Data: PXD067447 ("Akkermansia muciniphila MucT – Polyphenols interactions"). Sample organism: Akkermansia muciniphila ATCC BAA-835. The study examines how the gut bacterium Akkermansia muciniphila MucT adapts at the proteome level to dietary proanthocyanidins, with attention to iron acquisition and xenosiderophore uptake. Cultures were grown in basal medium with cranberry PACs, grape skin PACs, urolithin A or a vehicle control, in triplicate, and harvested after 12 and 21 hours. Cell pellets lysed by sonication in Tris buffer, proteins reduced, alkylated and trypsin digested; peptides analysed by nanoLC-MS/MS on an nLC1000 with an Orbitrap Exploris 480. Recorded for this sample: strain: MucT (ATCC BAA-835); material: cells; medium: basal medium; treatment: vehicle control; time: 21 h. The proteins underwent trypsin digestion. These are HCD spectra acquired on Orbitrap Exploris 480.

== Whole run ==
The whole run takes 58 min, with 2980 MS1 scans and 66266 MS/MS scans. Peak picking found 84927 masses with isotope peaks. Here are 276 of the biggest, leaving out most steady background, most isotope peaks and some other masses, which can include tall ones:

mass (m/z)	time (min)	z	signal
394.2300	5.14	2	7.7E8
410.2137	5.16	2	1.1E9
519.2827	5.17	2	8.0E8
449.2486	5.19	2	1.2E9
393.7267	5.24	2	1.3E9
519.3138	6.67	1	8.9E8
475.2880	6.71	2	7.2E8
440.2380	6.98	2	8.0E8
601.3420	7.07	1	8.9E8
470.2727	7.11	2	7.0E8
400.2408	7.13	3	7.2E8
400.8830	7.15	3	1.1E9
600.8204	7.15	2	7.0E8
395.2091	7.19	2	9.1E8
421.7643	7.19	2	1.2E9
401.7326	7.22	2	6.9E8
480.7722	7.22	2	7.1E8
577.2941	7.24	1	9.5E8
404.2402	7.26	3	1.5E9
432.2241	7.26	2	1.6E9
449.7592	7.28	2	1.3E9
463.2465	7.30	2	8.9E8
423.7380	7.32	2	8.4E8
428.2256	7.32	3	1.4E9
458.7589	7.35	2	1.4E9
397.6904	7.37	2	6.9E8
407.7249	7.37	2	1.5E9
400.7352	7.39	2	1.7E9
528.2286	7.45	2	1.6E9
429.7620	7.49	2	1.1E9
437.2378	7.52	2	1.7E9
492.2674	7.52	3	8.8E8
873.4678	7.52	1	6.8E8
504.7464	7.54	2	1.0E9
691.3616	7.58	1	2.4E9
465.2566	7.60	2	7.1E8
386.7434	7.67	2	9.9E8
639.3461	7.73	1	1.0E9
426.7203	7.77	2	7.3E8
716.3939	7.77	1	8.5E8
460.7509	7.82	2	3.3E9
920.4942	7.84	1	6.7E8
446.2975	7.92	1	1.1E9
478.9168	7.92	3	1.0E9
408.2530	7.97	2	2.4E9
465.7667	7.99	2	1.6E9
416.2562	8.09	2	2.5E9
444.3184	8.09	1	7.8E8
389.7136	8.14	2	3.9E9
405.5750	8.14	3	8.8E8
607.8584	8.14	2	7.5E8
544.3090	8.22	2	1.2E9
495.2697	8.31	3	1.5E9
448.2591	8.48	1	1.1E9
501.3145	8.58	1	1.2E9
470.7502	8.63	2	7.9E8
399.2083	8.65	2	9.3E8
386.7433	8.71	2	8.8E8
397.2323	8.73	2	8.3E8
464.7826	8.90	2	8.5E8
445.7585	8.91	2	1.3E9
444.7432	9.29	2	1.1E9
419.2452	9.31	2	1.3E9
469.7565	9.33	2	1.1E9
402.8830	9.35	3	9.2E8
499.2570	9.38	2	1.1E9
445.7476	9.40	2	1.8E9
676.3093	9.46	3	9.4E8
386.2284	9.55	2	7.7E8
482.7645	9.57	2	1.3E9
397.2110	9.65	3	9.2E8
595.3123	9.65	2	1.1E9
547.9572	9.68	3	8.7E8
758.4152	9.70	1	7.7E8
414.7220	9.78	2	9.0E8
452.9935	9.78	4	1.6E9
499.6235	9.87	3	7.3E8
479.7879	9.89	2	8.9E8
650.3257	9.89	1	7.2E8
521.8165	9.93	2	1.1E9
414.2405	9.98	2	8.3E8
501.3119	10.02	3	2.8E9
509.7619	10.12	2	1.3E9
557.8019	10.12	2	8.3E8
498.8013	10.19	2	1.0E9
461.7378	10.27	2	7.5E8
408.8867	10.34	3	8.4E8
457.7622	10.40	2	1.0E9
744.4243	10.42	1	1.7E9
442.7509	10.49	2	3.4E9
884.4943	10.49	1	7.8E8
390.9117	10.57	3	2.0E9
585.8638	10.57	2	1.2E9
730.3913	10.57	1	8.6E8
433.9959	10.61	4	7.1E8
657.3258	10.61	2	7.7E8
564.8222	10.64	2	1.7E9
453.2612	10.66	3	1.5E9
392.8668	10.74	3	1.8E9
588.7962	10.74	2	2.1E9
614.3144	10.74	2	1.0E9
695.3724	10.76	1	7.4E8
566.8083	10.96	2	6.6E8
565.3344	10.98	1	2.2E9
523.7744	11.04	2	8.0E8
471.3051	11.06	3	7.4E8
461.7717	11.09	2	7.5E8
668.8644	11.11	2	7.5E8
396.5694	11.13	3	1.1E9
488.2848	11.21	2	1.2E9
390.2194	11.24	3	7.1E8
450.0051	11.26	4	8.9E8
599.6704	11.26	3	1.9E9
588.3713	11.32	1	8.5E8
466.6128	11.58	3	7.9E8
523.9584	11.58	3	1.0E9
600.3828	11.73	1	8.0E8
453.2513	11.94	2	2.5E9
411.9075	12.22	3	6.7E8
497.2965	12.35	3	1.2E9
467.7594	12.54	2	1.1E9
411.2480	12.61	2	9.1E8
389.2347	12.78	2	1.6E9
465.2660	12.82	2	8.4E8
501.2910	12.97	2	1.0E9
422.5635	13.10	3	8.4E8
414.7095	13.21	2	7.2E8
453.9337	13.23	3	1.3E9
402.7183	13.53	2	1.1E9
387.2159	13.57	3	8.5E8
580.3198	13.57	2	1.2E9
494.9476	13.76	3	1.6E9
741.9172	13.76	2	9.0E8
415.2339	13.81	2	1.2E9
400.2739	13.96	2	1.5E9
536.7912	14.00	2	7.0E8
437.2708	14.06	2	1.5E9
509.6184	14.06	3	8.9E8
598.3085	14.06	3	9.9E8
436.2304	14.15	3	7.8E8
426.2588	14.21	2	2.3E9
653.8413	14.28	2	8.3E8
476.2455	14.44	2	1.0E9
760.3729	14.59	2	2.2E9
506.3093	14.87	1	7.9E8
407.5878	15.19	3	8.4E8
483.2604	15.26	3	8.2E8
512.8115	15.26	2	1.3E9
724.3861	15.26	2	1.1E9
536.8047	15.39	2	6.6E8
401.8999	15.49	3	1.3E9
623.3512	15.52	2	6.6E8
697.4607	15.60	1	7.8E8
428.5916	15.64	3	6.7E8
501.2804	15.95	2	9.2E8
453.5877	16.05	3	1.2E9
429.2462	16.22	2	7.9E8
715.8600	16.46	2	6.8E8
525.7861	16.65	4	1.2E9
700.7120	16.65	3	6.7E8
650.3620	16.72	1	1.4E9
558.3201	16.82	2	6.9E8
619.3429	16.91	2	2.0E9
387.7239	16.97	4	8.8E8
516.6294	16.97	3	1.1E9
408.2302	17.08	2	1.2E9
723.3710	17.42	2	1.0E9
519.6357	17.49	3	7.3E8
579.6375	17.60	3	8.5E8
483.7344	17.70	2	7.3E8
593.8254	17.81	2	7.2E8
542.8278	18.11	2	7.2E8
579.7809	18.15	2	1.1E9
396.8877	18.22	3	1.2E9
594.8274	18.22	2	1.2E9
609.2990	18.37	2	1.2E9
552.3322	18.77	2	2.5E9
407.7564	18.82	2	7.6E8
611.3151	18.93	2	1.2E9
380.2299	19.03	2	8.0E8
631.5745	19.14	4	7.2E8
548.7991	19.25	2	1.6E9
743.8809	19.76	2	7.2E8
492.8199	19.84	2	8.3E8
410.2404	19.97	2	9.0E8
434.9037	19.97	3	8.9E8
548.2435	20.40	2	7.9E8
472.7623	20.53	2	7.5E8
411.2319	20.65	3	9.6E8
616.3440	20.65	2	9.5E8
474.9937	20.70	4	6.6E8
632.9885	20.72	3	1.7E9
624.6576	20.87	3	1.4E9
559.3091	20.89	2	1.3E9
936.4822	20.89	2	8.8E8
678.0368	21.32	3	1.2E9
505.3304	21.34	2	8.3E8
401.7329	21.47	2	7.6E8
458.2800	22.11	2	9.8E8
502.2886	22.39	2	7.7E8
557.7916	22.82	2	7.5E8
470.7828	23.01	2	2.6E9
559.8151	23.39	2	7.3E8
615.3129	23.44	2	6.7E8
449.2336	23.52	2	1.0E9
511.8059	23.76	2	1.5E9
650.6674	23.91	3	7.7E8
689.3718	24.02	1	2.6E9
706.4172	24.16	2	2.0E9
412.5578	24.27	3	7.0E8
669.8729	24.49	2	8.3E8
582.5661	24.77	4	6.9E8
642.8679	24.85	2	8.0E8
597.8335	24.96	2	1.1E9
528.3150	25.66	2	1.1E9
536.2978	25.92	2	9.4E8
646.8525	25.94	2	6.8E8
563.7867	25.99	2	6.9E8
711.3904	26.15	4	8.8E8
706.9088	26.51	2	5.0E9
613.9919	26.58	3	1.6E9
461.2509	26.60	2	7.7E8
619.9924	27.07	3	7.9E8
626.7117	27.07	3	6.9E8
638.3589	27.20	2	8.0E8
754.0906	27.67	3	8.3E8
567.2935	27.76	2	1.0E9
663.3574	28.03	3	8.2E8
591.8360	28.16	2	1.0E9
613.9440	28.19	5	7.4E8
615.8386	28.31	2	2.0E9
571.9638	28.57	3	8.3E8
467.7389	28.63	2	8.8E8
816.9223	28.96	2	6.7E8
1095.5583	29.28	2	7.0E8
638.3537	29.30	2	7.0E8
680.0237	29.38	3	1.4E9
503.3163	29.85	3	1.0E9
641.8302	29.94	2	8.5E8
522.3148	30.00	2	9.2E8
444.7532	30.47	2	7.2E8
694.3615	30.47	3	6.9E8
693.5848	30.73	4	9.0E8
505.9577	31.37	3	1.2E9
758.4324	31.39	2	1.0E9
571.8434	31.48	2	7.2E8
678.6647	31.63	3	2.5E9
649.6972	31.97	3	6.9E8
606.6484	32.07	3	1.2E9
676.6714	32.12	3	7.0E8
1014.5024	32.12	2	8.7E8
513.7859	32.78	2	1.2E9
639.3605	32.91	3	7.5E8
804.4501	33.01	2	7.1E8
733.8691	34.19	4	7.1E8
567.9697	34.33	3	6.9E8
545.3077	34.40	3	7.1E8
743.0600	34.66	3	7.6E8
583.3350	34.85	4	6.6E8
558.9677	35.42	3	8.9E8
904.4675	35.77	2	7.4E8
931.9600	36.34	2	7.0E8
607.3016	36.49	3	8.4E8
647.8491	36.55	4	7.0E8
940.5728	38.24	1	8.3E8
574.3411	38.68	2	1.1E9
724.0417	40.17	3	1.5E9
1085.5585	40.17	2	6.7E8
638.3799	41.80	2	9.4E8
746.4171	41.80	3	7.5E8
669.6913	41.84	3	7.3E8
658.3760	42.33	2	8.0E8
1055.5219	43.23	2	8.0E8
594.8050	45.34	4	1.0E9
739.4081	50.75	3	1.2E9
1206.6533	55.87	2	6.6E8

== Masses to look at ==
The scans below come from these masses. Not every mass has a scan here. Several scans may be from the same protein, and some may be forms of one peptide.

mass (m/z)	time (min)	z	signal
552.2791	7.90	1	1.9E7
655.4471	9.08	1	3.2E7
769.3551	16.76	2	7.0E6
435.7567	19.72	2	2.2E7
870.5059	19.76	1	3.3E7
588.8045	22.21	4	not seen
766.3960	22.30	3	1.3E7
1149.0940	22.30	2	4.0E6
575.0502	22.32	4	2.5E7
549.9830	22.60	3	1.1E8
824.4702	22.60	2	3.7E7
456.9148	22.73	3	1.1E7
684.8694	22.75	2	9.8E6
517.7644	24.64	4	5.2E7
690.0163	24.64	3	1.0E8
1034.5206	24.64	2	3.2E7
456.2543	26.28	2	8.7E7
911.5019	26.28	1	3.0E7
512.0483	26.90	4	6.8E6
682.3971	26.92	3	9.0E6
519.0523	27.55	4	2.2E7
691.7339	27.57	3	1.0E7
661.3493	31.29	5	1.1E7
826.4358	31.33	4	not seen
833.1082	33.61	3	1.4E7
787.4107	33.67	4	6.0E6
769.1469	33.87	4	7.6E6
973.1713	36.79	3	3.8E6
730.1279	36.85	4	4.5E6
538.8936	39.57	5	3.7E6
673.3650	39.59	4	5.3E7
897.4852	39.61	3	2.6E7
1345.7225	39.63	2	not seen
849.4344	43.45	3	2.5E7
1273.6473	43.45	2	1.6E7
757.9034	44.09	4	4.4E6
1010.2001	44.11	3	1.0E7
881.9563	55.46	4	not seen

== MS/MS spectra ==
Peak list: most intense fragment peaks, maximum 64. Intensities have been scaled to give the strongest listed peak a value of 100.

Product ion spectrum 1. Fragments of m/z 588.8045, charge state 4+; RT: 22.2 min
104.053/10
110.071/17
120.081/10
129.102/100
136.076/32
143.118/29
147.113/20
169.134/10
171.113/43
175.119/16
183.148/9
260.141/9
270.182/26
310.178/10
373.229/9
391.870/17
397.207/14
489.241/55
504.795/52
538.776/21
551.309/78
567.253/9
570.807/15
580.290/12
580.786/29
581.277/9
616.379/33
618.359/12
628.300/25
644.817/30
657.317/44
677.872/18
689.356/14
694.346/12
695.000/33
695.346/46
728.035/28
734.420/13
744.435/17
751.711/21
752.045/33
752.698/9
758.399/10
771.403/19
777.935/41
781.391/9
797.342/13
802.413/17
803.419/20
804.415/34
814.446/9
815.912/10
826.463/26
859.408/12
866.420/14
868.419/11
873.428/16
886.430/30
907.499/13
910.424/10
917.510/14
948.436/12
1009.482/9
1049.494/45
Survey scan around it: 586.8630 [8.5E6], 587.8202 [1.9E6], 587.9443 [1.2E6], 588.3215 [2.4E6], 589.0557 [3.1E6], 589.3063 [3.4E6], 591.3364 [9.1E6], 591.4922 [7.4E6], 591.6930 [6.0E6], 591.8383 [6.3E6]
Leading candidate: VAVISHDDKVDPVGACVGMRGAR
Probability correct: 0.99
Other contenders: none found
Assignments:
175.119: y1+
489.241: y10++
538.776: y11++
391.870: y12+++
644.817: y13++
694.346: y14++
758.399: y15++
815.912: y16++
873.428: y17++
628.300: y18+++
657.317: y19+++
728.035: y21+++
751.711: y22+++
171.113: b2+
270.182: b3+
143.118: a2+
104.053: immonium M
110.071: immonium H
752.045: y22+++ isotope

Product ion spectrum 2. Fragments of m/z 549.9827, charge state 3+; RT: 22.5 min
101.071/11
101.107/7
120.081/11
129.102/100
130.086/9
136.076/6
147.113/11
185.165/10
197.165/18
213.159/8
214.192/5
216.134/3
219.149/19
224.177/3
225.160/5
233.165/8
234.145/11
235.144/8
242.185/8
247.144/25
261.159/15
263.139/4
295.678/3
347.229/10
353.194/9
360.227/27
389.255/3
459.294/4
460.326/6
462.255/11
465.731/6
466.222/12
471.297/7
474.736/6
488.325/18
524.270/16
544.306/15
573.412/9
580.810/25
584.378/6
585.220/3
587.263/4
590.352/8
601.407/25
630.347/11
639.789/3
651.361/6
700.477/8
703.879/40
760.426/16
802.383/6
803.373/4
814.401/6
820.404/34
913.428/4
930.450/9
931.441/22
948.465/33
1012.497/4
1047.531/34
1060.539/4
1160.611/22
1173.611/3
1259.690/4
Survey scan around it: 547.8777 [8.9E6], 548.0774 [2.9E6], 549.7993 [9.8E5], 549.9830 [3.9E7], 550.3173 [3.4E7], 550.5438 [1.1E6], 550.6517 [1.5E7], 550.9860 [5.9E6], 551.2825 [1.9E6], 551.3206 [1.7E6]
Leading candidate: KIFVIVQDDKDLSK
Probability correct: 0.99
Other contenders: none found
Assignments:
147.113: y1+
234.145: y2+
347.229: y3+
462.255: y4+
590.352: y5+
295.678: y5++
353.194: y6++
820.404: y7+
948.465: y8+
474.736: y8++
1047.531: y9+
524.270: y9++
1160.611: y10+
580.810: y10++
1259.690: y11+
630.347: y11++
703.879: y12++
760.426: y13++
242.185: b2+
389.255: b3+
488.325: b4+
601.407: b5+
700.477: b6+
651.361: b11++
129.102: y1-H2O+
130.086: y1-NH3+
216.134: y2-H2O+
803.373: y7-NH3+
930.450: y8-H2O+
931.441: y8-NH3+
465.731: y8-H2O++
466.222: y8-NH3++
224.177: b2-H2O+
225.160: b2-NH3+
471.297: b4-NH3+
584.378: b5-NH3+
101.107: a1+
214.192: a2+
460.326: a4+
573.412: a5+
544.306: parent-NH3+++
185.165: internal VI-CO
213.159: internal VI
219.149: internal FV-CO
233.165: internal IF-CO
247.144: internal FV
261.159: internal IF
360.227: internal IFV
459.294: internal FVIV
101.071: immonium Q
120.081: immonium F

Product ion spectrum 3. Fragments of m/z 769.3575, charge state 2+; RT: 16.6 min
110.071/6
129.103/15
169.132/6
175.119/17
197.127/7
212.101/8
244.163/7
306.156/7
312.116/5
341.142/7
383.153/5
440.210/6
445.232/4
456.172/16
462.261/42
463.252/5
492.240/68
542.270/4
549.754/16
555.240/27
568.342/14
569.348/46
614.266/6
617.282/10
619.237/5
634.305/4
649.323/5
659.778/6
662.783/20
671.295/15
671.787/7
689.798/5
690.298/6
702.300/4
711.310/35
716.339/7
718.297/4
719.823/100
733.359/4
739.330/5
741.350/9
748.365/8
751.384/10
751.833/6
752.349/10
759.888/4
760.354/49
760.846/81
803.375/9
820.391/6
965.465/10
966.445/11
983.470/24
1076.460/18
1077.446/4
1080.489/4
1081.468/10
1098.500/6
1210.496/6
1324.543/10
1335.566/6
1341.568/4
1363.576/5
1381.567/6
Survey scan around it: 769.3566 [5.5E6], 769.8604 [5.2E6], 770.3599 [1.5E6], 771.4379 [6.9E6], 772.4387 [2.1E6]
Leading candidate: VPNEDYSVGDRMR
Probability correct: 0.99
Other contenders: none found
Assignments:
175.119: y1+
306.156: y2+
462.261: y3+
634.305: y5+
983.470: y8+
492.240: y8++
1098.500: y9+
549.754: y9++
614.266: y10++
1341.568: y11+
671.295: y11++
719.823: y12++
197.127: b2+
440.210: b4+
555.240: b5+
718.297: b6+
1076.460: b10+
1363.576: b12+
445.232: y3-NH3+
617.282: y5-NH3+
716.339: y6-NH3+
803.375: y7-NH3+
965.465: y8-H2O+
966.445: y8-NH3+
1080.489: y9-H2O+
1081.468: y9-NH3+
1210.496: y10-NH3+
1324.543: y11-NH3+
662.783: y11-NH3++
711.310: y12-NH3++
169.132: a2+
760.354: parent-H2O++
760.846: parent-NH3++
212.101: internal PN
341.142: internal PNE
456.172: internal PNED
619.237: internal PNEDY

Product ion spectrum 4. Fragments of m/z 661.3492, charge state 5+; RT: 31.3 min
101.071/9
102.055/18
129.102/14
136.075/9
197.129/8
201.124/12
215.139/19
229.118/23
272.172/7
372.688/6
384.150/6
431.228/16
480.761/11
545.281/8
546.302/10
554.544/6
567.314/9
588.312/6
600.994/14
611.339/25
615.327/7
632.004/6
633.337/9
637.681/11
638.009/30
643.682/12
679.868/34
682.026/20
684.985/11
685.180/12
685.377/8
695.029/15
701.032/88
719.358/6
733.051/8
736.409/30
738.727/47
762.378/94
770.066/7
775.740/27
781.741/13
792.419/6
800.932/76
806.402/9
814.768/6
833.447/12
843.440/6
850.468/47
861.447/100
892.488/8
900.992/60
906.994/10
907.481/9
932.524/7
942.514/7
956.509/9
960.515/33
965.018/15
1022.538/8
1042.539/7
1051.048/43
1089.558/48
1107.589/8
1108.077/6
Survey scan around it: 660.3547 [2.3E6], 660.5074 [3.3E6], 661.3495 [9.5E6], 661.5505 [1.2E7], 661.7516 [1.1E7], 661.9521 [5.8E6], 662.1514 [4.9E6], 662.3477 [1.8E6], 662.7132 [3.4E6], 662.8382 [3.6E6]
Leading candidate: RLFESEVVEIGDQTVEIHGIAREAGYRTK
Probability correct: 0.99
Other contenders: none found
Assignments:
611.339: y11++
679.868: y12++
736.409: y13++
800.932: y14++
850.468: y15++
900.992: y16++
600.994: y16+++
965.018: y17++
643.682: y17+++
1022.538: y18++
682.026: y18+++
1051.048: y19++
701.032: y19+++
1107.589: y20++
738.727: y20+++
781.741: y21+++
814.768: y22+++
546.302: b4+
633.337: b5+
762.378: b6+
861.447: b7+
431.228: b7++
960.515: b8+
480.761: b8++
1089.558: b9+
545.281: b9++
129.102: y1-H2O+
792.419: y14-NH3++
956.509: y17-NH3++
1042.539: y19-NH3++
615.327: b5-H2O+
372.688: b6-H2O++
843.440: b7-H2O+
942.514: b8-H2O+
833.447: a7+
932.524: a8+
201.124: internal TV
229.118: internal EV
101.071: immonium Q
102.055: immonium E
136.075: immonium Y

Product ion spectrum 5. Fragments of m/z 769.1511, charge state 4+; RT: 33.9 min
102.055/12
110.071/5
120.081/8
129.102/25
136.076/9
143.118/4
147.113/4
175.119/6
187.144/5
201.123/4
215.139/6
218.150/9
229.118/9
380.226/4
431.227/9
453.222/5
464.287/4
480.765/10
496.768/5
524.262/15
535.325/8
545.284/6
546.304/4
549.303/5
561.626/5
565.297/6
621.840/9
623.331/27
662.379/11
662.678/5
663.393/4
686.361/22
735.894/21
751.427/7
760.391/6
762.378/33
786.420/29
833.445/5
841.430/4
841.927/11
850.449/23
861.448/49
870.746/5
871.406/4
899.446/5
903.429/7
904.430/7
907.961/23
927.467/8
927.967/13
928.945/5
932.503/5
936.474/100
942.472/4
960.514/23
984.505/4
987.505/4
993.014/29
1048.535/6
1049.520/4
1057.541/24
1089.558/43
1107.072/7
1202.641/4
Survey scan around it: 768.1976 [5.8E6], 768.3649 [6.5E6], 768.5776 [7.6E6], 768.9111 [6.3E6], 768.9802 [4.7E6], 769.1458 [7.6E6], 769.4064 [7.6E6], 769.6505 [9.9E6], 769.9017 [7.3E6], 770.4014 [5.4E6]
Against scan 4, this peptide measures about 229.13 Da lighter. Shared peaks include scan 4's b4+, b6+, b7+, b7++, b8+, b8++, b9+ and b9++. Moved by the same mass, divided by the ion's charge: that scan's y11++ to 496.768 (y9++ here), y12++ to 565.297 (y10++ here), y13++ to 621.840 (y11++ here), y14++ to 686.361 (y12++ here), y15++ to 735.894 (y13++ here).
Leading candidate: RLFESEVVEIGDQTVEIHGIAREAGYR
Probability correct: 0.99
Other contenders: none found
Assignments:
175.119: y1+
496.768: y9++
565.297: y10++
621.840: y11++
686.361: y12++
735.894: y13++
786.420: y14++
850.449: y15++
907.961: y16++
936.474: y17++
993.014: y18++
1057.541: y19++
1107.072: y20++
546.304: b4+
762.378: b6+
861.448: b7+
431.227: b7++
960.514: b8+
480.765: b8++
1089.558: b9+
545.284: b9++
1202.641: b10+
841.927: y15-NH3++
899.446: y16-NH3++
927.467: y17-H2O++
927.967: y17-NH3++
984.505: y18-NH3++
1048.535: y19-H2O++
201.123: internal TV
229.118: internal EV
102.055: immonium E
110.071: immonium H
120.081: immonium F
136.076: immonium Y

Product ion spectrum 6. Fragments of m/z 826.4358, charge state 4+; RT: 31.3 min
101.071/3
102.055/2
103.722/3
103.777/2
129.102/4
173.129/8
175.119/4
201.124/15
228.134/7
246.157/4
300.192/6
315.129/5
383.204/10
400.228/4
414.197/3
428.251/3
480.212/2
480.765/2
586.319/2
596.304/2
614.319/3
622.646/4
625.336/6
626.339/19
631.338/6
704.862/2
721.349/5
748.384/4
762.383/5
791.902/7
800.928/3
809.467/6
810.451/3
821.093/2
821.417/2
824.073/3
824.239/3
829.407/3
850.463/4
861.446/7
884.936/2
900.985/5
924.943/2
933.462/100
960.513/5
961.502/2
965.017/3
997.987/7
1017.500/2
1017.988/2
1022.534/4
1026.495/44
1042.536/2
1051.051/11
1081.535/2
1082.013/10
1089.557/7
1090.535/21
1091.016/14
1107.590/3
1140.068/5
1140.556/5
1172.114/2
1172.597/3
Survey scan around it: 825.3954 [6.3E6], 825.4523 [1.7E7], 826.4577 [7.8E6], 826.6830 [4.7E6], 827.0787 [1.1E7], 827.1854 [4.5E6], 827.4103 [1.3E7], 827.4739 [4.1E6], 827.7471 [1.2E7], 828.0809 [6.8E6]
The same neutral mass and time as scan 4, whose b9+, y14++, y15++, y16++, y17++, y18++, y19++ and y20++ are here too. So this is probably the same peptide, though this scan can't settle it alone.
Leading candidate: not identified

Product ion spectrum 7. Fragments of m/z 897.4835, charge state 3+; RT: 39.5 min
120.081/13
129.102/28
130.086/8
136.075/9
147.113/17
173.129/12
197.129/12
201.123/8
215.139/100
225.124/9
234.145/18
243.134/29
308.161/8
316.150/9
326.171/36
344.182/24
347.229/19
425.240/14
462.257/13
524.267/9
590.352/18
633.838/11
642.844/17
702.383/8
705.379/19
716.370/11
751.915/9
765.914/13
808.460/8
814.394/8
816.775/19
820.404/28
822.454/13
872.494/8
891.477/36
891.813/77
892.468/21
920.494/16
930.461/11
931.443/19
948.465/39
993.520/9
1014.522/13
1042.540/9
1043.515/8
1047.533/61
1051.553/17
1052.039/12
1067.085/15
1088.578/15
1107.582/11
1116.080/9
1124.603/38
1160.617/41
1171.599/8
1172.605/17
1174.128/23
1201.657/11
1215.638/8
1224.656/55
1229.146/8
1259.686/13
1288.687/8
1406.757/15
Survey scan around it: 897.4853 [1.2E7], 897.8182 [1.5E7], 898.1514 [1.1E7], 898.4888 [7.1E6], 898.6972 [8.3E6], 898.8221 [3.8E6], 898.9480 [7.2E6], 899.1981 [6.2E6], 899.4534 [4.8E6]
Relative to scan 2, this peptide measures about 1042.50 Da heavier. The peaks in common include scan 2's y4+, y5+, y7+, y8+, y9+, y9++, y10+ and y11+. Moved by the same mass, divided by the ion's charge: that scan's b11++ to 1172.605 (b20++ here).
Leading candidate: EITVDEEARKIFVIVQDDKDLSK
Probability correct: 0.99
Other contenders: none found
Assignments:
147.113: y1+
234.145: y2+
347.229: y3+
462.257: y4+
590.352: y5+
705.379: y6+
820.404: y7+
948.465: y8+
1047.533: y9+
524.267: y9++
1160.617: y10+
1259.686: y11+
1406.757: y12+
1067.085: y18++
1124.603: y19++
1174.128: y20++
1224.656: y21++
816.775: y21+++
243.134: b2+
344.182: b3+
1171.599: b10+
642.844: b11++
716.370: b12++
765.914: b13++
822.454: b14++
1172.605: b20++
1229.146: b21++
129.102: y1-H2O+
130.086: y1-NH3+
930.461: y8-H2O+
931.443: y8-NH3+
751.915: y13-NH3++
1116.080: y19-NH3++
1215.638: y21-H2O++
225.124: b2-H2O+
326.171: b3-H2O+
425.240: b4-H2O+
633.838: b11-H2O++
1042.540: b18-NH3++
215.139: a2+
891.477: parent-H2O+++
891.813: parent-NH3+++
173.129: internal TV-CO
201.123: internal TV
316.150: internal TVD
120.081: immonium F

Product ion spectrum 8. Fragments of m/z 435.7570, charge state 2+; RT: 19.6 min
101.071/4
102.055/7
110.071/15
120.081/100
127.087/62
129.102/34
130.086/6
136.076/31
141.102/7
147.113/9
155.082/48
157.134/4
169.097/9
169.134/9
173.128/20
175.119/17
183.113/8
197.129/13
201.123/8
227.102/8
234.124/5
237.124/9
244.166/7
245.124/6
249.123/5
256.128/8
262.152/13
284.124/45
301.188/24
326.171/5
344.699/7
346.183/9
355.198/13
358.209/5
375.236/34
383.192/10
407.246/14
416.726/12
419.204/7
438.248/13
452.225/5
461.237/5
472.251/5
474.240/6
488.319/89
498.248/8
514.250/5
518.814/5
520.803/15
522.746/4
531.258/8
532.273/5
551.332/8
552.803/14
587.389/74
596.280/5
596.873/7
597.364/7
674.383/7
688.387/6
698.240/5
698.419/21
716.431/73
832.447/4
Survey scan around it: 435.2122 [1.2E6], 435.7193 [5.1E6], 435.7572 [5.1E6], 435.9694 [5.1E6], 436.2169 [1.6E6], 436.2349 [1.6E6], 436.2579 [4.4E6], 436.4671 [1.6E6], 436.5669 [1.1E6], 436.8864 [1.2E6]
Leading candidate: GPEVILSR
Probability correct: 0.99
Other contenders: none found
Assignments:
175.119: y1+
262.152: y2+
375.236: y3+
488.319: y4+
587.389: y5+
716.431: y6+
407.246: y7++
155.082: b2+
284.124: b3+
383.192: b4+
245.124: y2-NH3+
358.209: y3-NH3+
698.419: y6-H2O+
127.087: a2+
256.128: a3+
355.198: a4+
227.102: internal PE
326.171: internal PEV
102.055: immonium E
Further peaks fit a co-eluting peptide: VTYPAFNDGSHIHGPK, charge 4, m/z 435.72; its peaks: y1+ 147.113, b2+ 201.123, y2+ 244.166, y3+ 301.188, y4+ 438.248, b4+ 461.237, y5+ 551.332, y6+ 688.387, y8+ 832.447

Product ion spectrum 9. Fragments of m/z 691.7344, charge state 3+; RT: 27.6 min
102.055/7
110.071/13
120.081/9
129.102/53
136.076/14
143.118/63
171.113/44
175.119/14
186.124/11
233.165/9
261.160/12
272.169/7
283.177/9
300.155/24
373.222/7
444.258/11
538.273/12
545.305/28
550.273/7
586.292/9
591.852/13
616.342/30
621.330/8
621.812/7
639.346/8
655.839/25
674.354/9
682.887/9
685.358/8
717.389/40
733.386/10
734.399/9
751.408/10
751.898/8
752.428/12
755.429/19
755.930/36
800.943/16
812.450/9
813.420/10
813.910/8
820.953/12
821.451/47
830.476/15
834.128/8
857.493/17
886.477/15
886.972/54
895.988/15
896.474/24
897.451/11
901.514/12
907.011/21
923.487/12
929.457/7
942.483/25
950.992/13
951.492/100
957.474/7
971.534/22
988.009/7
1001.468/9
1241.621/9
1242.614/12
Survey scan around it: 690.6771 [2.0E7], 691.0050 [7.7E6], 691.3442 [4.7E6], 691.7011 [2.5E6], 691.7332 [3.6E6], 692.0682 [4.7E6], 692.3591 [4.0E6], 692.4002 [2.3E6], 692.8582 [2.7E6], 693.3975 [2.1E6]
Leading candidate: IFVIVQDDKDLSKAIGRR
Probability correct: 0.90
Other contenders: none found
Assignments:
175.119: y1+
800.943: y14++
857.493: y15++
907.011: y16++
261.160: b2+
751.408: b13++
971.534: y17-H2O++
233.165: a2+
120.081: immonium F

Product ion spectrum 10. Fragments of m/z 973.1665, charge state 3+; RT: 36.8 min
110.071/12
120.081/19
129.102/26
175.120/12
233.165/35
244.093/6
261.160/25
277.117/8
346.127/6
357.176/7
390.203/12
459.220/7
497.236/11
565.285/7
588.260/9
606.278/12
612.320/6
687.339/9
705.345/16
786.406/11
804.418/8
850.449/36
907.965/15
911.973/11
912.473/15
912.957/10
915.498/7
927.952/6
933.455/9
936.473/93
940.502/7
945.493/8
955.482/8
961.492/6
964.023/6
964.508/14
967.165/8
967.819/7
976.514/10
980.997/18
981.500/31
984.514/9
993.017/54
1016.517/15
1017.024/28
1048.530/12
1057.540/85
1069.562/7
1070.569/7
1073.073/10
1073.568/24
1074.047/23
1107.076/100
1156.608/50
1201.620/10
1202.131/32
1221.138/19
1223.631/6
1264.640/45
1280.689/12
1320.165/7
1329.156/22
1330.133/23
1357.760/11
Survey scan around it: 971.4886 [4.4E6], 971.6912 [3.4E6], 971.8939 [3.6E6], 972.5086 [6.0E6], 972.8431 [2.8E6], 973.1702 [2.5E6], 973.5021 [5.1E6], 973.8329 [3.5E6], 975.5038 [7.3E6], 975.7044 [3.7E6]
Against scan 5, the neutral mass is about 156.10 Da lighter. Recurring here: that scan's y1+, y14++, y15++, y16++, y17++, y18++, y19++ and y20++. Shifted by that mass: that scan's b4+ to 390.203 (b3+ here), b6+ to 606.278 (b5+ here), b7+ to 705.345 (b6+ here), b8+ to 804.418 (b7+ here), b9+ to 933.455 (b8+ here).
Leading candidate: LFESEVVEIGDQTVEIHGIAREAGYR
Probability correct: 0.99
Other contenders: none found
Assignments:
175.120: y1+
786.406: y14++
850.449: y15++
907.965: y16++
936.473: y17++
993.017: y18++
1057.540: y19++
1107.076: y20++
1156.608: y21++
1221.138: y22++
1264.640: y23++
1329.156: y24++
261.160: b2+
390.203: b3+
606.278: b5+
705.345: b6+
804.418: b7+
933.455: b8+
1048.530: b19++
927.952: y17-NH3++
984.514: y18-NH3++
1320.165: y24-H2O++
459.220: b4-H2O+
588.260: b5-H2O+
687.339: b6-H2O+
233.165: a2+
967.165: parent-H2O+++
244.093: internal DQ
277.117: internal FE
346.127: internal ESE
110.071: immonium H
120.081: immonium F

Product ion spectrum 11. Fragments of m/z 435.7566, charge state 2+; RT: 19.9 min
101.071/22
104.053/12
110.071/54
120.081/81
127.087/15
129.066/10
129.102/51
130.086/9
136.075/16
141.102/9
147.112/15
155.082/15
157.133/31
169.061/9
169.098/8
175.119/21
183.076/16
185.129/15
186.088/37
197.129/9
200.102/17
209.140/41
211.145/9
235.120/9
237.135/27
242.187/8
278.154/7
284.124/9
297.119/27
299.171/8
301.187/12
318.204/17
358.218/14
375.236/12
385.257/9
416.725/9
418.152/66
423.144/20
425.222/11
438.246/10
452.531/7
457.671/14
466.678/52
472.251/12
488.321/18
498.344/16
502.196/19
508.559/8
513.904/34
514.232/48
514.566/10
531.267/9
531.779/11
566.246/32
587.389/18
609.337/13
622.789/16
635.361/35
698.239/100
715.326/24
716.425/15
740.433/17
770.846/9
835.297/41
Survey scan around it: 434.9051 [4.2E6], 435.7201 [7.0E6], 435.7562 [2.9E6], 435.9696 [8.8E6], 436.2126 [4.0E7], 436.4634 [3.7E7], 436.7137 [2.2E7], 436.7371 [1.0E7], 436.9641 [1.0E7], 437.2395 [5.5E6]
Same precursor as scan 8 and at about the same time. The peaks in common include that scan's b2+, b3+, y1+, y3+, y4+, y5+ and y6+.
Leading candidate: GPEVILSR
Probability correct: 0.90
Other contenders: none found
Assignments:
175.119: y1+
375.236: y3+
488.321: y4+
587.389: y5+
716.425: y6+
155.082: b2+
284.124: b3+
127.087: a2+

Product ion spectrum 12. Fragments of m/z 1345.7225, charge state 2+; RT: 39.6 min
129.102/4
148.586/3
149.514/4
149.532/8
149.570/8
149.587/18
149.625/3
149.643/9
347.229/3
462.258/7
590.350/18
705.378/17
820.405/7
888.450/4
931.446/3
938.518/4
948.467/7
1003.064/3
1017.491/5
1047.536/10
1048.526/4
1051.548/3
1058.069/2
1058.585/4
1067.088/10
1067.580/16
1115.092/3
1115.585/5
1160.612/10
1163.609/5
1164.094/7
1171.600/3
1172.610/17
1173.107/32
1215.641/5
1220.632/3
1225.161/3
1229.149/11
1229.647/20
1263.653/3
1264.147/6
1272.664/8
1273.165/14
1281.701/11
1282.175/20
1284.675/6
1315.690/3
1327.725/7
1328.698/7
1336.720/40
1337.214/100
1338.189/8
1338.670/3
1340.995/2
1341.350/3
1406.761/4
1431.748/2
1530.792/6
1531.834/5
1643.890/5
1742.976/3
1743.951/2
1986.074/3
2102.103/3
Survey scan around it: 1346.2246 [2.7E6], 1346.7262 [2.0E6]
Same neutral mass as scan 7, in a different charge state and at about the same time. Recurring here: scan 7's y5+, y6+, y7+, y8+, y9+, y10+, y12+ and y18++.
Leading candidate: EITVDEEARKIFVIVQDDKDLSK
Probability correct: 0.99
Other contenders: none found
Assignments:
347.229: y3+
462.258: y4+
590.350: y5+
705.378: y6+
820.405: y7+
948.467: y8+
1047.536: y9+
1160.612: y10+
1406.761: y12+
1067.088: y18++
1171.600: b10+
1284.675: b11+
1431.748: b12+
1530.792: b13+
1643.890: b14+
1742.976: b15+
1986.074: b17+
1115.092: b19++
1172.610: b20++
1229.149: b21++
1272.664: b22++
129.102: y1-H2O+
931.446: y8-NH3+
1058.069: y18-H2O++
1058.585: y18-NH3++
1115.585: y19-H2O++
1215.641: y21-H2O++
1163.609: b20-H2O++
1164.094: b20-NH3++
1220.632: b21-NH3++
1263.653: b22-H2O++
1264.147: b22-NH3++
1336.720: parent-H2O++
1337.214: parent-NH3++
1067.580: y18++ isotope
1173.107: b20++ isotope
1229.647: b21++ isotope
1273.165: b22++ isotope

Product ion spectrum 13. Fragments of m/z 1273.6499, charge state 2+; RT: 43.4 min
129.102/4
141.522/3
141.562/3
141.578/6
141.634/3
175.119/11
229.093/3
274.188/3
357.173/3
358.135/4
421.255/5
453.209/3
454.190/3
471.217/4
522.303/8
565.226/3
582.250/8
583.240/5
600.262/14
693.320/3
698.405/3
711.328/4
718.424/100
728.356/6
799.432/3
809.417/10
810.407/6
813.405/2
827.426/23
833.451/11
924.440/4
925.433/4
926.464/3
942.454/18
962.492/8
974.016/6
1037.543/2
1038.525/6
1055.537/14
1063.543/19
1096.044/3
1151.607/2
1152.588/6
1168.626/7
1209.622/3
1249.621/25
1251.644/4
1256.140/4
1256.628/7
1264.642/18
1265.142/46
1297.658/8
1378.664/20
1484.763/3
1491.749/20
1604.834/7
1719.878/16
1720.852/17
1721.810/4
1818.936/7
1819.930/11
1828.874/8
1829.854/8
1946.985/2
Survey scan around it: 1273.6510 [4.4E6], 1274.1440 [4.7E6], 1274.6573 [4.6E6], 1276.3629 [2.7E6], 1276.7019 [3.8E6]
Leading candidate: ELNNEKVDILEWTEDPVTFVR
Probability correct: 0.99
Other contenders: none found
Assignments:
175.119: y1+
274.188: y2+
421.255: y3+
522.303: y4+
718.424: y6+
833.451: y7+
962.492: y8+
1063.543: y9+
1249.621: y10+
1378.664: y11+
1491.749: y12+
1604.834: y13+
1818.936: y15+
974.016: y16++
1038.525: y17++
1152.588: y19++
357.173: b3+
471.217: b4+
600.262: b5+
728.356: b6+
827.426: b7+
942.454: b8+
1055.537: b9+
1168.626: b10+
1297.658: b11+
1828.874: b15+
453.209: b4-H2O+
454.190: b4-NH3+
582.250: b5-H2O+
583.240: b5-NH3+
711.328: b6-NH3+
809.417: b7-H2O+
810.407: b7-NH3+
924.440: b8-H2O+
925.433: b8-NH3+
799.432: a7+
1264.642: parent-H2O++
1265.142: parent-NH3++
229.093: internal NN
358.135: internal NNE
1819.930: y15+ isotope

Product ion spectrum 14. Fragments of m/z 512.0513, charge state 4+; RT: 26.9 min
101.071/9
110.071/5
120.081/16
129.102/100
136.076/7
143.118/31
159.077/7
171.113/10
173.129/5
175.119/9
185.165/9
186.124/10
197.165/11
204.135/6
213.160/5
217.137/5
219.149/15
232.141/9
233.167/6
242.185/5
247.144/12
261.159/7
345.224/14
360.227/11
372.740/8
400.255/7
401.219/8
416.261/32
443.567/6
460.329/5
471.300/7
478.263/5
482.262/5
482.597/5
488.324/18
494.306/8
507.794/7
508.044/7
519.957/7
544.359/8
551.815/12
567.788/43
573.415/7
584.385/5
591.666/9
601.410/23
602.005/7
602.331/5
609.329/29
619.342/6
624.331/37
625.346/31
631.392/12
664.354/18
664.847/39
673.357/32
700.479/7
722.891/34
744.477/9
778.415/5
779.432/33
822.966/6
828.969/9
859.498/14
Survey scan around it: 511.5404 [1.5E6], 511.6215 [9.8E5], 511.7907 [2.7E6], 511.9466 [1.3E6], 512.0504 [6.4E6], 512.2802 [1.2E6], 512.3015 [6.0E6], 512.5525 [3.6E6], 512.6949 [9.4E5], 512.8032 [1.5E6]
Relative to scan 2, the neutral mass is about 397.25 Da heavier. The peaks in common include scan 2's b2+, b4+, b5+ and b6+. Moved by the same mass, divided by the ion's charge: that scan's y1+ to 544.359 (y5+ here), y2+ to 631.392 (y6+ here), y3+ to 744.477 (y7+ here), y4+ to 859.498 (y8+ here), y5++ to 494.306 (y9++ here).
Leading candidate: KIFVIVQDDKDLSKAIGR
Probability correct: 0.99
Other contenders: none found
Assignments:
175.119: y1+
232.141: y2+
345.224: y3+
416.261: y4+
544.359: y5+
631.392: y6+
744.477: y7+
372.740: y7++
859.498: y8+
494.306: y9++
551.815: y10++
609.329: y11++
673.357: y12++
722.891: y13++
482.262: y13+++
779.432: y14++
519.957: y14+++
828.969: y15++
602.005: y16+++
242.185: b2+
488.324: b4+
601.410: b5+
700.479: b6+
664.354: y12-H2O++
664.847: y12-NH3++
186.124: b3-H2O++
471.300: b4-NH3+
584.385: b5-NH3+
460.329: a4+
573.415: a5+
507.794: parent-NH3++++
143.118: internal IG-CO
171.113: internal IG
185.165: internal VI-CO
213.160: internal VI
219.149: internal FV-CO
233.167: internal IF-CO
247.144: internal FV
261.159: internal IF
360.227: internal IFV
400.255: internal LSKA
101.071: immonium Q
120.081: immonium F
482.597: y13+++ isotope
508.044: parent-NH3++++ isotope

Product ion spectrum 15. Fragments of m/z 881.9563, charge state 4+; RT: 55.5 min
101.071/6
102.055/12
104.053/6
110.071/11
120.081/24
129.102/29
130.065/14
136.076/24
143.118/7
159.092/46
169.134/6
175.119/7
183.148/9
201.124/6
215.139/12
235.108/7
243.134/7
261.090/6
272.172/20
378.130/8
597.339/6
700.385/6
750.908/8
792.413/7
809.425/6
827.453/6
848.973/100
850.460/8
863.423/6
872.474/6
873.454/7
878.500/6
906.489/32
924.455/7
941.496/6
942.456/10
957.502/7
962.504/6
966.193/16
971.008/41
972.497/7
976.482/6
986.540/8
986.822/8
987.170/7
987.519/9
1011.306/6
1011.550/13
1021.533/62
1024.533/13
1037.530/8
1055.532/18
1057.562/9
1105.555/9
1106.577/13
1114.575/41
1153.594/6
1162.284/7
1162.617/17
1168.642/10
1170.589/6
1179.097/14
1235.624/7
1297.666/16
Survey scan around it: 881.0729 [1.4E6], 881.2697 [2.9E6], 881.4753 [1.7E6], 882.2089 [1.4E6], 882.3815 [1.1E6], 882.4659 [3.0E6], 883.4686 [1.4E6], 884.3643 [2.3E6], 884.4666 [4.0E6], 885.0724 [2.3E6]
Against scan 13, the neutral mass is about 978.51 Da heavier. Recurring here: scan 13's b8+, b9+, b11+ and y1+.
Leading candidate: ELNNEKVDILEWTEDPVTFVREALSPVEPR
Probability correct: 0.90
Other contenders: none found
Assignments:
175.119: y1+
272.172: y2+
597.339: y5+
700.385: y12++
750.908: y13++
848.973: y15++
906.489: y16++
971.008: y17++
1021.533: y18++
1114.575: y19++
1179.097: y20++
1235.624: y21++
243.134: b2+
942.456: b8+
1055.532: b9+
1297.666: b11+
962.504: y17-NH3++
1105.555: y19-H2O++
1170.589: y20-NH3++
809.425: b7-H2O+
924.455: b8-H2O+
1037.530: b9-H2O+
102.055: a1+
215.139: a2+
201.124: internal VT
120.081: immonium F
159.092: immonium W

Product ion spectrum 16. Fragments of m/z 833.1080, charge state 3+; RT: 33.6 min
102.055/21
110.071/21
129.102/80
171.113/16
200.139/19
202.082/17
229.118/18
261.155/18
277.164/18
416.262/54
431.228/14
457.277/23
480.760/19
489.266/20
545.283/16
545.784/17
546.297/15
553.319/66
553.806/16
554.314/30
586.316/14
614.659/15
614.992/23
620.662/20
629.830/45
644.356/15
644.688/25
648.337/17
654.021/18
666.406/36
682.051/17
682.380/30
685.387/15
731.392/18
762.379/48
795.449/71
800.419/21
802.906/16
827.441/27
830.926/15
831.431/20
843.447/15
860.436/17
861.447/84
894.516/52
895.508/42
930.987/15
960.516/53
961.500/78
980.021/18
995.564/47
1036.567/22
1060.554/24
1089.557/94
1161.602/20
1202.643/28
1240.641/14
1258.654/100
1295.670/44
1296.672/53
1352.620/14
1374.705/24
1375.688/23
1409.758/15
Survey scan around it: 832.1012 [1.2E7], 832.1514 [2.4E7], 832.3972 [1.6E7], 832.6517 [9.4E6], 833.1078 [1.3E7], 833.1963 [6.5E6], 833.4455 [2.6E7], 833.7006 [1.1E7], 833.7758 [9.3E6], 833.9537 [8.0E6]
Compared with scan 5, the neutral mass is about 576.27 Da lighter. The peaks in common include that scan's b6+, b7+, b7++, b8+, b8++, b9+, b9++ and b10+. Moved by the same mass, divided by the ion's charge: scan 5's y10++ to 277.164 (y5++ here), y17++ to 648.337 (y12++ here).
Leading candidate: RLFESEVVEIGDQTVEIHGIAR
Probability correct: 0.99
Other contenders: none found
Assignments:
416.262: y4+
553.319: y5+
277.164: y5++
666.406: y6+
795.449: y7+
894.516: y8+
995.564: y9+
1295.670: y12+
648.337: y12++
762.379: b6+
861.447: b7+
431.228: b7++
960.516: b8+
480.760: b8++
1089.557: b9+
545.283: b9++
1202.643: b10+
553.806: y10-NH3++
171.113: internal IG
229.118: internal EV
102.055: immonium E
110.071: immonium H
545.784: b9++ isotope
1296.672: y12+ isotope
Further peaks fit a co-eluting peptide: SAAKVEVDTTVKNTTDKAVIPTVTEEILDGGK, charge 4, m/z 833.20; its peaks: y3+ 261.155, b5+ 457.277, y5+ 489.266, b6+ 586.316, b7+ 685.387, y7+ 731.392, b8+ 800.419, y8+ 860.436, y10+ 1060.554, y11+ 1161.602, y12+ 1258.654

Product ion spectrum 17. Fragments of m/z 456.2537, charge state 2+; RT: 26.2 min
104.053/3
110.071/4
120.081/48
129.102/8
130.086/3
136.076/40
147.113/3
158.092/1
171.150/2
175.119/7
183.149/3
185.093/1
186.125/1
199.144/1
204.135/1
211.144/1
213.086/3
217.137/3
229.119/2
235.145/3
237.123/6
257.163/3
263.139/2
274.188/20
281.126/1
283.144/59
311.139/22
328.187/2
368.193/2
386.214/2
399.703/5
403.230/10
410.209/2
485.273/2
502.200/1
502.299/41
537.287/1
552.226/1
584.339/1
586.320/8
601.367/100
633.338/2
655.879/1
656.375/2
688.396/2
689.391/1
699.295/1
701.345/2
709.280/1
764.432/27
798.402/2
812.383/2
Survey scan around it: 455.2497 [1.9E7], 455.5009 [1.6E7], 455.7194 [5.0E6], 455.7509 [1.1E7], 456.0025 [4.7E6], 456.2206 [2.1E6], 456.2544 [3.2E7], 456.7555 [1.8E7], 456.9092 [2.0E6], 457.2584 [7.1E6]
Leading candidate: FYVVEVR
Probability correct: 0.99
Other contenders: none found
Assignments:
175.119: y1+
274.188: y2+
403.230: y3+
502.299: y4+
601.367: y5+
764.432: y6+
311.139: b2+
410.209: b3+
158.092: y1-NH3+
257.163: y2-NH3+
485.273: y4-NH3+
584.339: y5-NH3+
283.144: a2+
171.150: internal VV-CO
199.144: internal VV
229.119: internal VE
235.145: internal YV-CO
263.139: internal YV
328.187: internal VVE
120.081: immonium F
136.076: immonium Y

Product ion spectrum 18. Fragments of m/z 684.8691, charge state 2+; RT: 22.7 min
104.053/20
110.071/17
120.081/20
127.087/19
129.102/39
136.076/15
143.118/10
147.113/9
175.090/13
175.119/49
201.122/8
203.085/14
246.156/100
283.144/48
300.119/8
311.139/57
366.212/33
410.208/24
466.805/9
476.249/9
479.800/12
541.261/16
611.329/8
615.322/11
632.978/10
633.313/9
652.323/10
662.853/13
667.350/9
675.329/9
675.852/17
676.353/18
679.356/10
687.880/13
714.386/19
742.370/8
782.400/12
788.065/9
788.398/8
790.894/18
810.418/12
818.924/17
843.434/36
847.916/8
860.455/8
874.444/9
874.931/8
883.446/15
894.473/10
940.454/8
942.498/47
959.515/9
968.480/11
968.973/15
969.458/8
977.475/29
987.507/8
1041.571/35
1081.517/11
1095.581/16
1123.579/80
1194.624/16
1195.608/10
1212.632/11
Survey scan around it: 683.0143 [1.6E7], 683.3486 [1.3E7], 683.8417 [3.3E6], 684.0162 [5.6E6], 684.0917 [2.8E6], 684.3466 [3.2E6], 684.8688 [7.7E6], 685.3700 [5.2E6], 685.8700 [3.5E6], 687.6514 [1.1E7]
Compared with scan 17, the neutral mass is about 457.23 Da heavier. The peaks in common include that scan's b2+, b3+ and y1+. Moved by the same mass: scan 17's y3+ to 860.455 (y7+ here).
Leading candidate: FYVVEVRTEAR
Probability correct: 0.99
Other contenders: none found
Assignments:
175.119: y1+
246.156: y2+
476.249: y4+
366.212: y6++
860.455: y7+
611.329: y10++
311.139: b2+
410.208: b3+
1123.579: b9+
1194.624: b10+
615.322: y5-NH3+
714.386: y6-NH3+
843.434: y7-NH3+
942.498: y8-NH3+
1041.571: y9-NH3+
283.144: a2+
1095.581: a9+
676.353: parent-NH3++
120.081: immonium F
136.076: immonium Y

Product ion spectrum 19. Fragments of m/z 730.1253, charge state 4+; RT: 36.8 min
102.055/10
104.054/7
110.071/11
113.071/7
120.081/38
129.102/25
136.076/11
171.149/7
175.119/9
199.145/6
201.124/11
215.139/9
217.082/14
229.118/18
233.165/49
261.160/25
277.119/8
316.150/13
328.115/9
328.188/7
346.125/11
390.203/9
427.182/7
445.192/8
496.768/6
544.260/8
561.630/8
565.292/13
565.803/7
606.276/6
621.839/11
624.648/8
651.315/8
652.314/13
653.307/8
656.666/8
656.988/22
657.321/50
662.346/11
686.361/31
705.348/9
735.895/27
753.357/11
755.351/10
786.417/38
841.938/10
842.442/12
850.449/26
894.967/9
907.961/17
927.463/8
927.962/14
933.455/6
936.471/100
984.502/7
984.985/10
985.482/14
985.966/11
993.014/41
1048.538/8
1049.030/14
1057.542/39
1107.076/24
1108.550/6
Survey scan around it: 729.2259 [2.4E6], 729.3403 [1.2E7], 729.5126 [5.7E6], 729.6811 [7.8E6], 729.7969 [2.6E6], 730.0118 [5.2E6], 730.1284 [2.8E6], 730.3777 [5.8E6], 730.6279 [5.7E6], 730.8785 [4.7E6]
Same neutral mass as scan 10, in a different charge state and at about the same time. Recurring here: scan 10's y1+, y14++, y15++, y16++, y17++, y18++, y19++ and y20++.
Leading candidate: LFESEVVEIGDQTVEIHGIAREAGYR
Probability correct: 0.99
Other contenders: none found
Assignments:
175.119: y1+
496.768: y9++
565.292: y10++
621.839: y11++
686.361: y12++
735.895: y13++
786.417: y14++
850.449: y15++
907.961: y16++
936.471: y17++
624.648: y17+++
993.014: y18++
662.346: y18+++
1057.542: y19++
1107.076: y20++
261.160: b2+
390.203: b3+
606.276: b5+
705.348: b6+
933.455: b8+
1048.538: b19++
841.938: y15-NH3++
927.463: y17-H2O++
927.962: y17-NH3++
984.502: y18-NH3++
1049.030: y19-NH3++
233.165: a2+
171.149: internal VV-CO
199.145: internal VV
201.124: internal TV
217.082: internal ES
229.118: internal EV
277.119: internal FE
316.150: internal SEV
328.115: internal ESE-H2O
328.188: internal EVV
346.125: internal ESE
445.192: internal ESEV
102.055: immonium E
110.071: immonium H
120.081: immonium F
136.076: immonium Y
842.442: y15-NH3++ isotope

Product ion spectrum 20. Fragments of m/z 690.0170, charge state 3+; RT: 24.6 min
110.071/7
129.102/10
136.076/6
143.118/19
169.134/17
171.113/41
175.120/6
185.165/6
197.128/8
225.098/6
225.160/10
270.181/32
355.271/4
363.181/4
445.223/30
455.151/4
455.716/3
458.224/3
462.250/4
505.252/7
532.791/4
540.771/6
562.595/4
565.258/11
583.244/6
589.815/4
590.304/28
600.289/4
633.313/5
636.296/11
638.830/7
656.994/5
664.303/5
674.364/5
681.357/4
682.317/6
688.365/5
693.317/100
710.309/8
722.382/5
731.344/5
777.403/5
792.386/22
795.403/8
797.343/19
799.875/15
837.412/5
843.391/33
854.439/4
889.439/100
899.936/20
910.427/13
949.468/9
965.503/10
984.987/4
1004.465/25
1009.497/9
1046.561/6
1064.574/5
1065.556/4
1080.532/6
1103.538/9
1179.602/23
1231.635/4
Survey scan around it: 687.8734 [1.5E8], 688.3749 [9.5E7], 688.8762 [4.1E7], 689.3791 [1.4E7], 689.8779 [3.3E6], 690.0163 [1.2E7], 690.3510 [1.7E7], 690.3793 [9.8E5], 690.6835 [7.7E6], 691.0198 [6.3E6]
Relative to scan 1, the neutral mass is about 284.16 Da lighter. The peaks in common include that scan's b2+, b3+ and y1+. Moved by the same mass, divided by the ion's charge: scan 1's y17++ to 731.344 (y14++ here), y21+++ to 633.313 (y18+++ here), y22+++ to 656.994 (y19+++ here).
Leading candidate: VAVISHDDKVDPVGACVGMR
Probability correct: 0.99
Other contenders: none found
Assignments:
175.120: y1+
363.181: y3+
462.250: y4+
565.258: y5+
636.296: y6+
693.317: y7+
792.386: y8+
889.439: y9+
445.223: y9++
1004.465: y10+
1103.538: y11+
1231.635: y12+
731.344: y14++
799.875: y15++
843.391: y16++
899.936: y17++
600.289: y17+++
949.468: y18++
633.313: y18+++
984.987: y19++
656.994: y19+++
171.113: b2+
270.181: b3+
722.382: b7+
837.412: b8+
965.503: b9+
1064.574: b10+
532.791: b10++
1179.602: b11+
590.304: b11++
638.830: b12++
688.365: b13++
1046.561: b10-H2O+
143.118: a2+
169.134: internal PV-CO
197.128: internal PV
225.098: internal SH
455.151: internal SHDD
458.224: internal DDKV
110.071: immonium H

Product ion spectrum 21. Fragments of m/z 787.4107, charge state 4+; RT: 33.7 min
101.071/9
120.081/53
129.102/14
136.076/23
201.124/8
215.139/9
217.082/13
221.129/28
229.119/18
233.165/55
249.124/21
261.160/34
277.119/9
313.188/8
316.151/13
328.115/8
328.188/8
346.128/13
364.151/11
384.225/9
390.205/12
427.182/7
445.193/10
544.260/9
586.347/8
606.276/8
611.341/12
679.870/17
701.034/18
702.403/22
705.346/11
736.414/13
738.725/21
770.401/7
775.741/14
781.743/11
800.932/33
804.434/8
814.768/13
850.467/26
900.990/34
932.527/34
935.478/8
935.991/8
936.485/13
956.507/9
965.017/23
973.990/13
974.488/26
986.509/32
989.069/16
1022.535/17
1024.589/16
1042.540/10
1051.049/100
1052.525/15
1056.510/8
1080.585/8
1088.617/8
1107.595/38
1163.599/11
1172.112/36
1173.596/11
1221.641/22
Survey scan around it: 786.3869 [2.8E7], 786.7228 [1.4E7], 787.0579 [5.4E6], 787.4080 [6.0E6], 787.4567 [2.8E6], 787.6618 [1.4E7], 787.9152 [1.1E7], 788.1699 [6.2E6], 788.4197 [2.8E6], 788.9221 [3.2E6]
Compared with scan 4, the neutral mass is about 156.10 Da lighter. Recurring here: that scan's y17++, y18++, y19++, y19+++, y20++, y20+++, y21+++ and y22+++. Shifted by that mass: that scan's b4+ to 390.205 (b3+ here), b6+ to 606.276 (b5+ here), b7+ to 705.346 (b6+ here).
Leading candidate: LFESEVVEIGDQTVEIHGIAREAGYRTK
Probability correct: 0.99
Other contenders: none found
Assignments:
611.341: y11++
679.870: y12++
736.414: y13++
800.932: y14++
850.467: y15++
900.990: y16++
965.017: y17++
1022.535: y18++
1051.049: y19++
701.034: y19+++
1107.595: y20++
738.725: y20+++
1172.112: y21++
781.743: y21+++
1221.641: y22++
814.768: y22+++
261.160: b2+
390.205: b3+
606.276: b5+
705.346: b6+
129.102: y1-H2O+
956.507: y17-NH3++
1042.540: y19-NH3++
1163.599: y21-NH3++
233.165: a2+
201.124: internal TV
217.082: internal ES
229.119: internal EV
249.124: internal FE-CO
277.119: internal FE
316.151: internal SEV
328.115: internal ESE-H2O
328.188: internal EVV
346.128: internal ESE
364.151: internal FES
445.193: internal ESEV
101.071: immonium Q
120.081: immonium F
136.076: immonium Y

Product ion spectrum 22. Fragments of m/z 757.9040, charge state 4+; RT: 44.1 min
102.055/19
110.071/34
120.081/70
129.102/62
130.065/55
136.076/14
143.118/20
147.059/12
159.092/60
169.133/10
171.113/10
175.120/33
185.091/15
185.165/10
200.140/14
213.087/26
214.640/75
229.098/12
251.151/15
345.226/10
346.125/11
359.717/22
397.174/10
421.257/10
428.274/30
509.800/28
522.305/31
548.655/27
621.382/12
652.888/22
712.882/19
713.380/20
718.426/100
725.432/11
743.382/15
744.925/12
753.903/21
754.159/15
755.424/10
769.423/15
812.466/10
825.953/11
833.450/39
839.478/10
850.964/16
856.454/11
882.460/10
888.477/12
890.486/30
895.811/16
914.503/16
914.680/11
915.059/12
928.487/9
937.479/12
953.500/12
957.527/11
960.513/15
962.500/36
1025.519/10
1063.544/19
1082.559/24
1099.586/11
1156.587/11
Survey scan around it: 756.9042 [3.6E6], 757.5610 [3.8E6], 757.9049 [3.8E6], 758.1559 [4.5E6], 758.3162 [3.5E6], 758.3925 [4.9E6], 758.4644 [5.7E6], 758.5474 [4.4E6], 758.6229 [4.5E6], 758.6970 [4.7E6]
Compared with scan 13, the neutral mass is about 482.30 Da heavier. Shared peaks include that scan's y1+, y3+, y4+, y6+, y7+, y8+ and y9+. Shifted by that mass: that scan's b3+ to 839.478 (b7+ here), b5+ to 1082.559 (b9+ here).
Leading candidate: NIVRELNNEKVDILEWTEDPVTFVR
Probability correct: 0.99
Other contenders: none found
Assignments:
175.120: y1+
421.257: y3+
522.305: y4+
718.426: y6+
359.717: y6++
833.450: y7+
962.500: y8+
1063.544: y9+
725.432: b6+
839.478: b7+
1082.559: b9+
712.882: b12++
769.423: b13++
890.486: b15++
200.140: a2+
185.091: internal DP-CO
213.087: internal DP
346.125: internal TED
102.055: immonium E
120.081: immonium F
159.092: immonium W
713.380: b12++ isotope

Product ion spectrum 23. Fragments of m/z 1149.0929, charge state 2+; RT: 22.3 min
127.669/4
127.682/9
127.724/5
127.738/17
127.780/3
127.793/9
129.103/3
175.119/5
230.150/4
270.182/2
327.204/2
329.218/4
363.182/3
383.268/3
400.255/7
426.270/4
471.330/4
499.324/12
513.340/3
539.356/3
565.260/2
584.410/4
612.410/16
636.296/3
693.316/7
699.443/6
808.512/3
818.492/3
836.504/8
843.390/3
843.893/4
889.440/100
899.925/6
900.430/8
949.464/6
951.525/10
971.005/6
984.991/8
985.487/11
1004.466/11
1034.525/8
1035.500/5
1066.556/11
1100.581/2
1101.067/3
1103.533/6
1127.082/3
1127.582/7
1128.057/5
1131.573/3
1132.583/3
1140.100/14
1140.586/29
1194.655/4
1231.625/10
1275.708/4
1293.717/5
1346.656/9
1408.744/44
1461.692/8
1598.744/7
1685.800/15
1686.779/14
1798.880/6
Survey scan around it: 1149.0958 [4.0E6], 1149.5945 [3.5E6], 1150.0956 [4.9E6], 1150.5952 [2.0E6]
Relative to scan 20, this peptide measures about 229.14 Da heavier. Recurring here: scan 20's y9+, y10+, y11+, y12+, y16++, y17++, y18++ and y19++. Shifted by that mass: that scan's b2+ to 400.255 (b4+ here), b3+ to 499.324 (b5+ here), b7+ to 951.525 (b9+ here), b8+ to 1066.556 (b10+ here), b9+ to 1194.655 (b11+ here).
Leading candidate: TKVAVISHDDKVDPVGACVGMR
Probability correct: 0.99
Other contenders: none found
Assignments:
175.119: y1+
363.182: y3+
565.260: y5+
636.296: y6+
693.316: y7+
889.440: y9+
1004.466: y10+
1103.533: y11+
1231.625: y12+
1346.656: y13+
1461.692: y14+
1598.744: y15+
843.390: y16++
1798.880: y17+
899.925: y17++
949.464: y18++
984.991: y19++
1034.525: y20++
230.150: b2+
329.218: b3+
400.255: b4+
499.324: b5+
612.410: b6+
699.443: b7+
836.504: b8+
951.525: b9+
1066.556: b10+
1194.655: b11+
1293.717: b12+
1408.744: b13+
818.492: b8-H2O+
1275.708: b12-H2O+
471.330: a5+
584.410: a6+
1140.100: parent-H2O++
1140.586: parent-NH3++
270.182: internal VAV
383.268: internal VAVI
843.893: y16++ isotope
900.430: y17++ isotope
985.487: y19++ isotope

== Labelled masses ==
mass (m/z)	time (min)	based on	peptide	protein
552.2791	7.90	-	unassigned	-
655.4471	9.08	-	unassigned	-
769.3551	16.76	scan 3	VPNEDYSVGDRMR	nusA
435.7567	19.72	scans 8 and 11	GPEVILSR	nusA
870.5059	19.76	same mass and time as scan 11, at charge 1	GPEVILSR	nusA
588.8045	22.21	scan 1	VAVISHDDKVDPVGACVGMRGAR	nusA
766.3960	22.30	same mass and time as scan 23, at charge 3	TKVAVISHDDKVDPVGACVGMR	nusA
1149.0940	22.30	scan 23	TKVAVISHDDKVDPVGACVGMR	nusA
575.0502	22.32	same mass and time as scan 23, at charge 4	TKVAVISHDDKVDPVGACVGMR	nusA
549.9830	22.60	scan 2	KIFVIVQDDKDLSK	nusA
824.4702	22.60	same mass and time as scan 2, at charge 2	KIFVIVQDDKDLSK	nusA
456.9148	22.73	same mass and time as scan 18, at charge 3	FYVVEVRTEAR	nusA
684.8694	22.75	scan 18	FYVVEVRTEAR	nusA
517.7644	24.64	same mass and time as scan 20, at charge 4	VAVISHDDKVDPVGACVGMR	nusA
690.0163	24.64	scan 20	VAVISHDDKVDPVGACVGMR	nusA
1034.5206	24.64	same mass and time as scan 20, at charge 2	VAVISHDDKVDPVGACVGMR	nusA
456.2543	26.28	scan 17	FYVVEVR	nusA
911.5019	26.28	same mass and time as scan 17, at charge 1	FYVVEVR	nusA
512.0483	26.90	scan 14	KIFVIVQDDKDLSKAIGR	nusA
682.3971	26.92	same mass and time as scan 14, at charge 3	KIFVIVQDDKDLSKAIGR	nusA
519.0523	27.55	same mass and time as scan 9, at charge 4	IFVIVQDDKDLSKAIGRR	nusA
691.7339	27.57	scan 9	IFVIVQDDKDLSKAIGRR	nusA
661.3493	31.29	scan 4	RLFESEVVEIGDQTVEIHGIAREAGYRTK	nusA
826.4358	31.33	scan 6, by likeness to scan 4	RLFESEVVEIGDQTVEIHGIAREAGYRTK	nusA
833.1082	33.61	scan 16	RLFESEVVEIGDQTVEIHGIAR	nusA
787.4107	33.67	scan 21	LFESEVVEIGDQTVEIHGIAREAGYRTK	nusA
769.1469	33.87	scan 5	RLFESEVVEIGDQTVEIHGIAREAGYR	nusA
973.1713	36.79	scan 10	LFESEVVEIGDQTVEIHGIAREAGYR	nusA
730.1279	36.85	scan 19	LFESEVVEIGDQTVEIHGIAREAGYR	nusA
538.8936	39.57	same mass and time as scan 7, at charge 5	EITVDEEARKIFVIVQDDKDLSK	nusA
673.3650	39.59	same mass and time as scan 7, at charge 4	EITVDEEARKIFVIVQDDKDLSK	nusA
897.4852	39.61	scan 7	EITVDEEARKIFVIVQDDKDLSK	nusA
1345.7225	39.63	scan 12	EITVDEEARKIFVIVQDDKDLSK	nusA
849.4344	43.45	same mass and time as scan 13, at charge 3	ELNNEKVDILEWTEDPVTFVR	nusA
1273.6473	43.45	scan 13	ELNNEKVDILEWTEDPVTFVR	nusA
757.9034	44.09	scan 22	NIVRELNNEKVDILEWTEDPVTFVR	nusA
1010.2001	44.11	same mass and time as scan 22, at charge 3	NIVRELNNEKVDILEWTEDPVTFVR	nusA
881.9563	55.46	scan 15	ELNNEKVDILEWTEDPVTFVREALSPVEPR	nusA

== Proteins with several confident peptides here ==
- Scans 1, 2, 3, 4, 5, 7, 8, 9, 10, 11, 12, 13, 14, 15, 16, 17, 18, 19, 20, 21, 22 and 23: 19 peptides of Transcription termination/antitermination protein NusA (nusA, B2UQQ4). These scans cover residues 172-203, 211-262 and 265-326 of its 431 residues.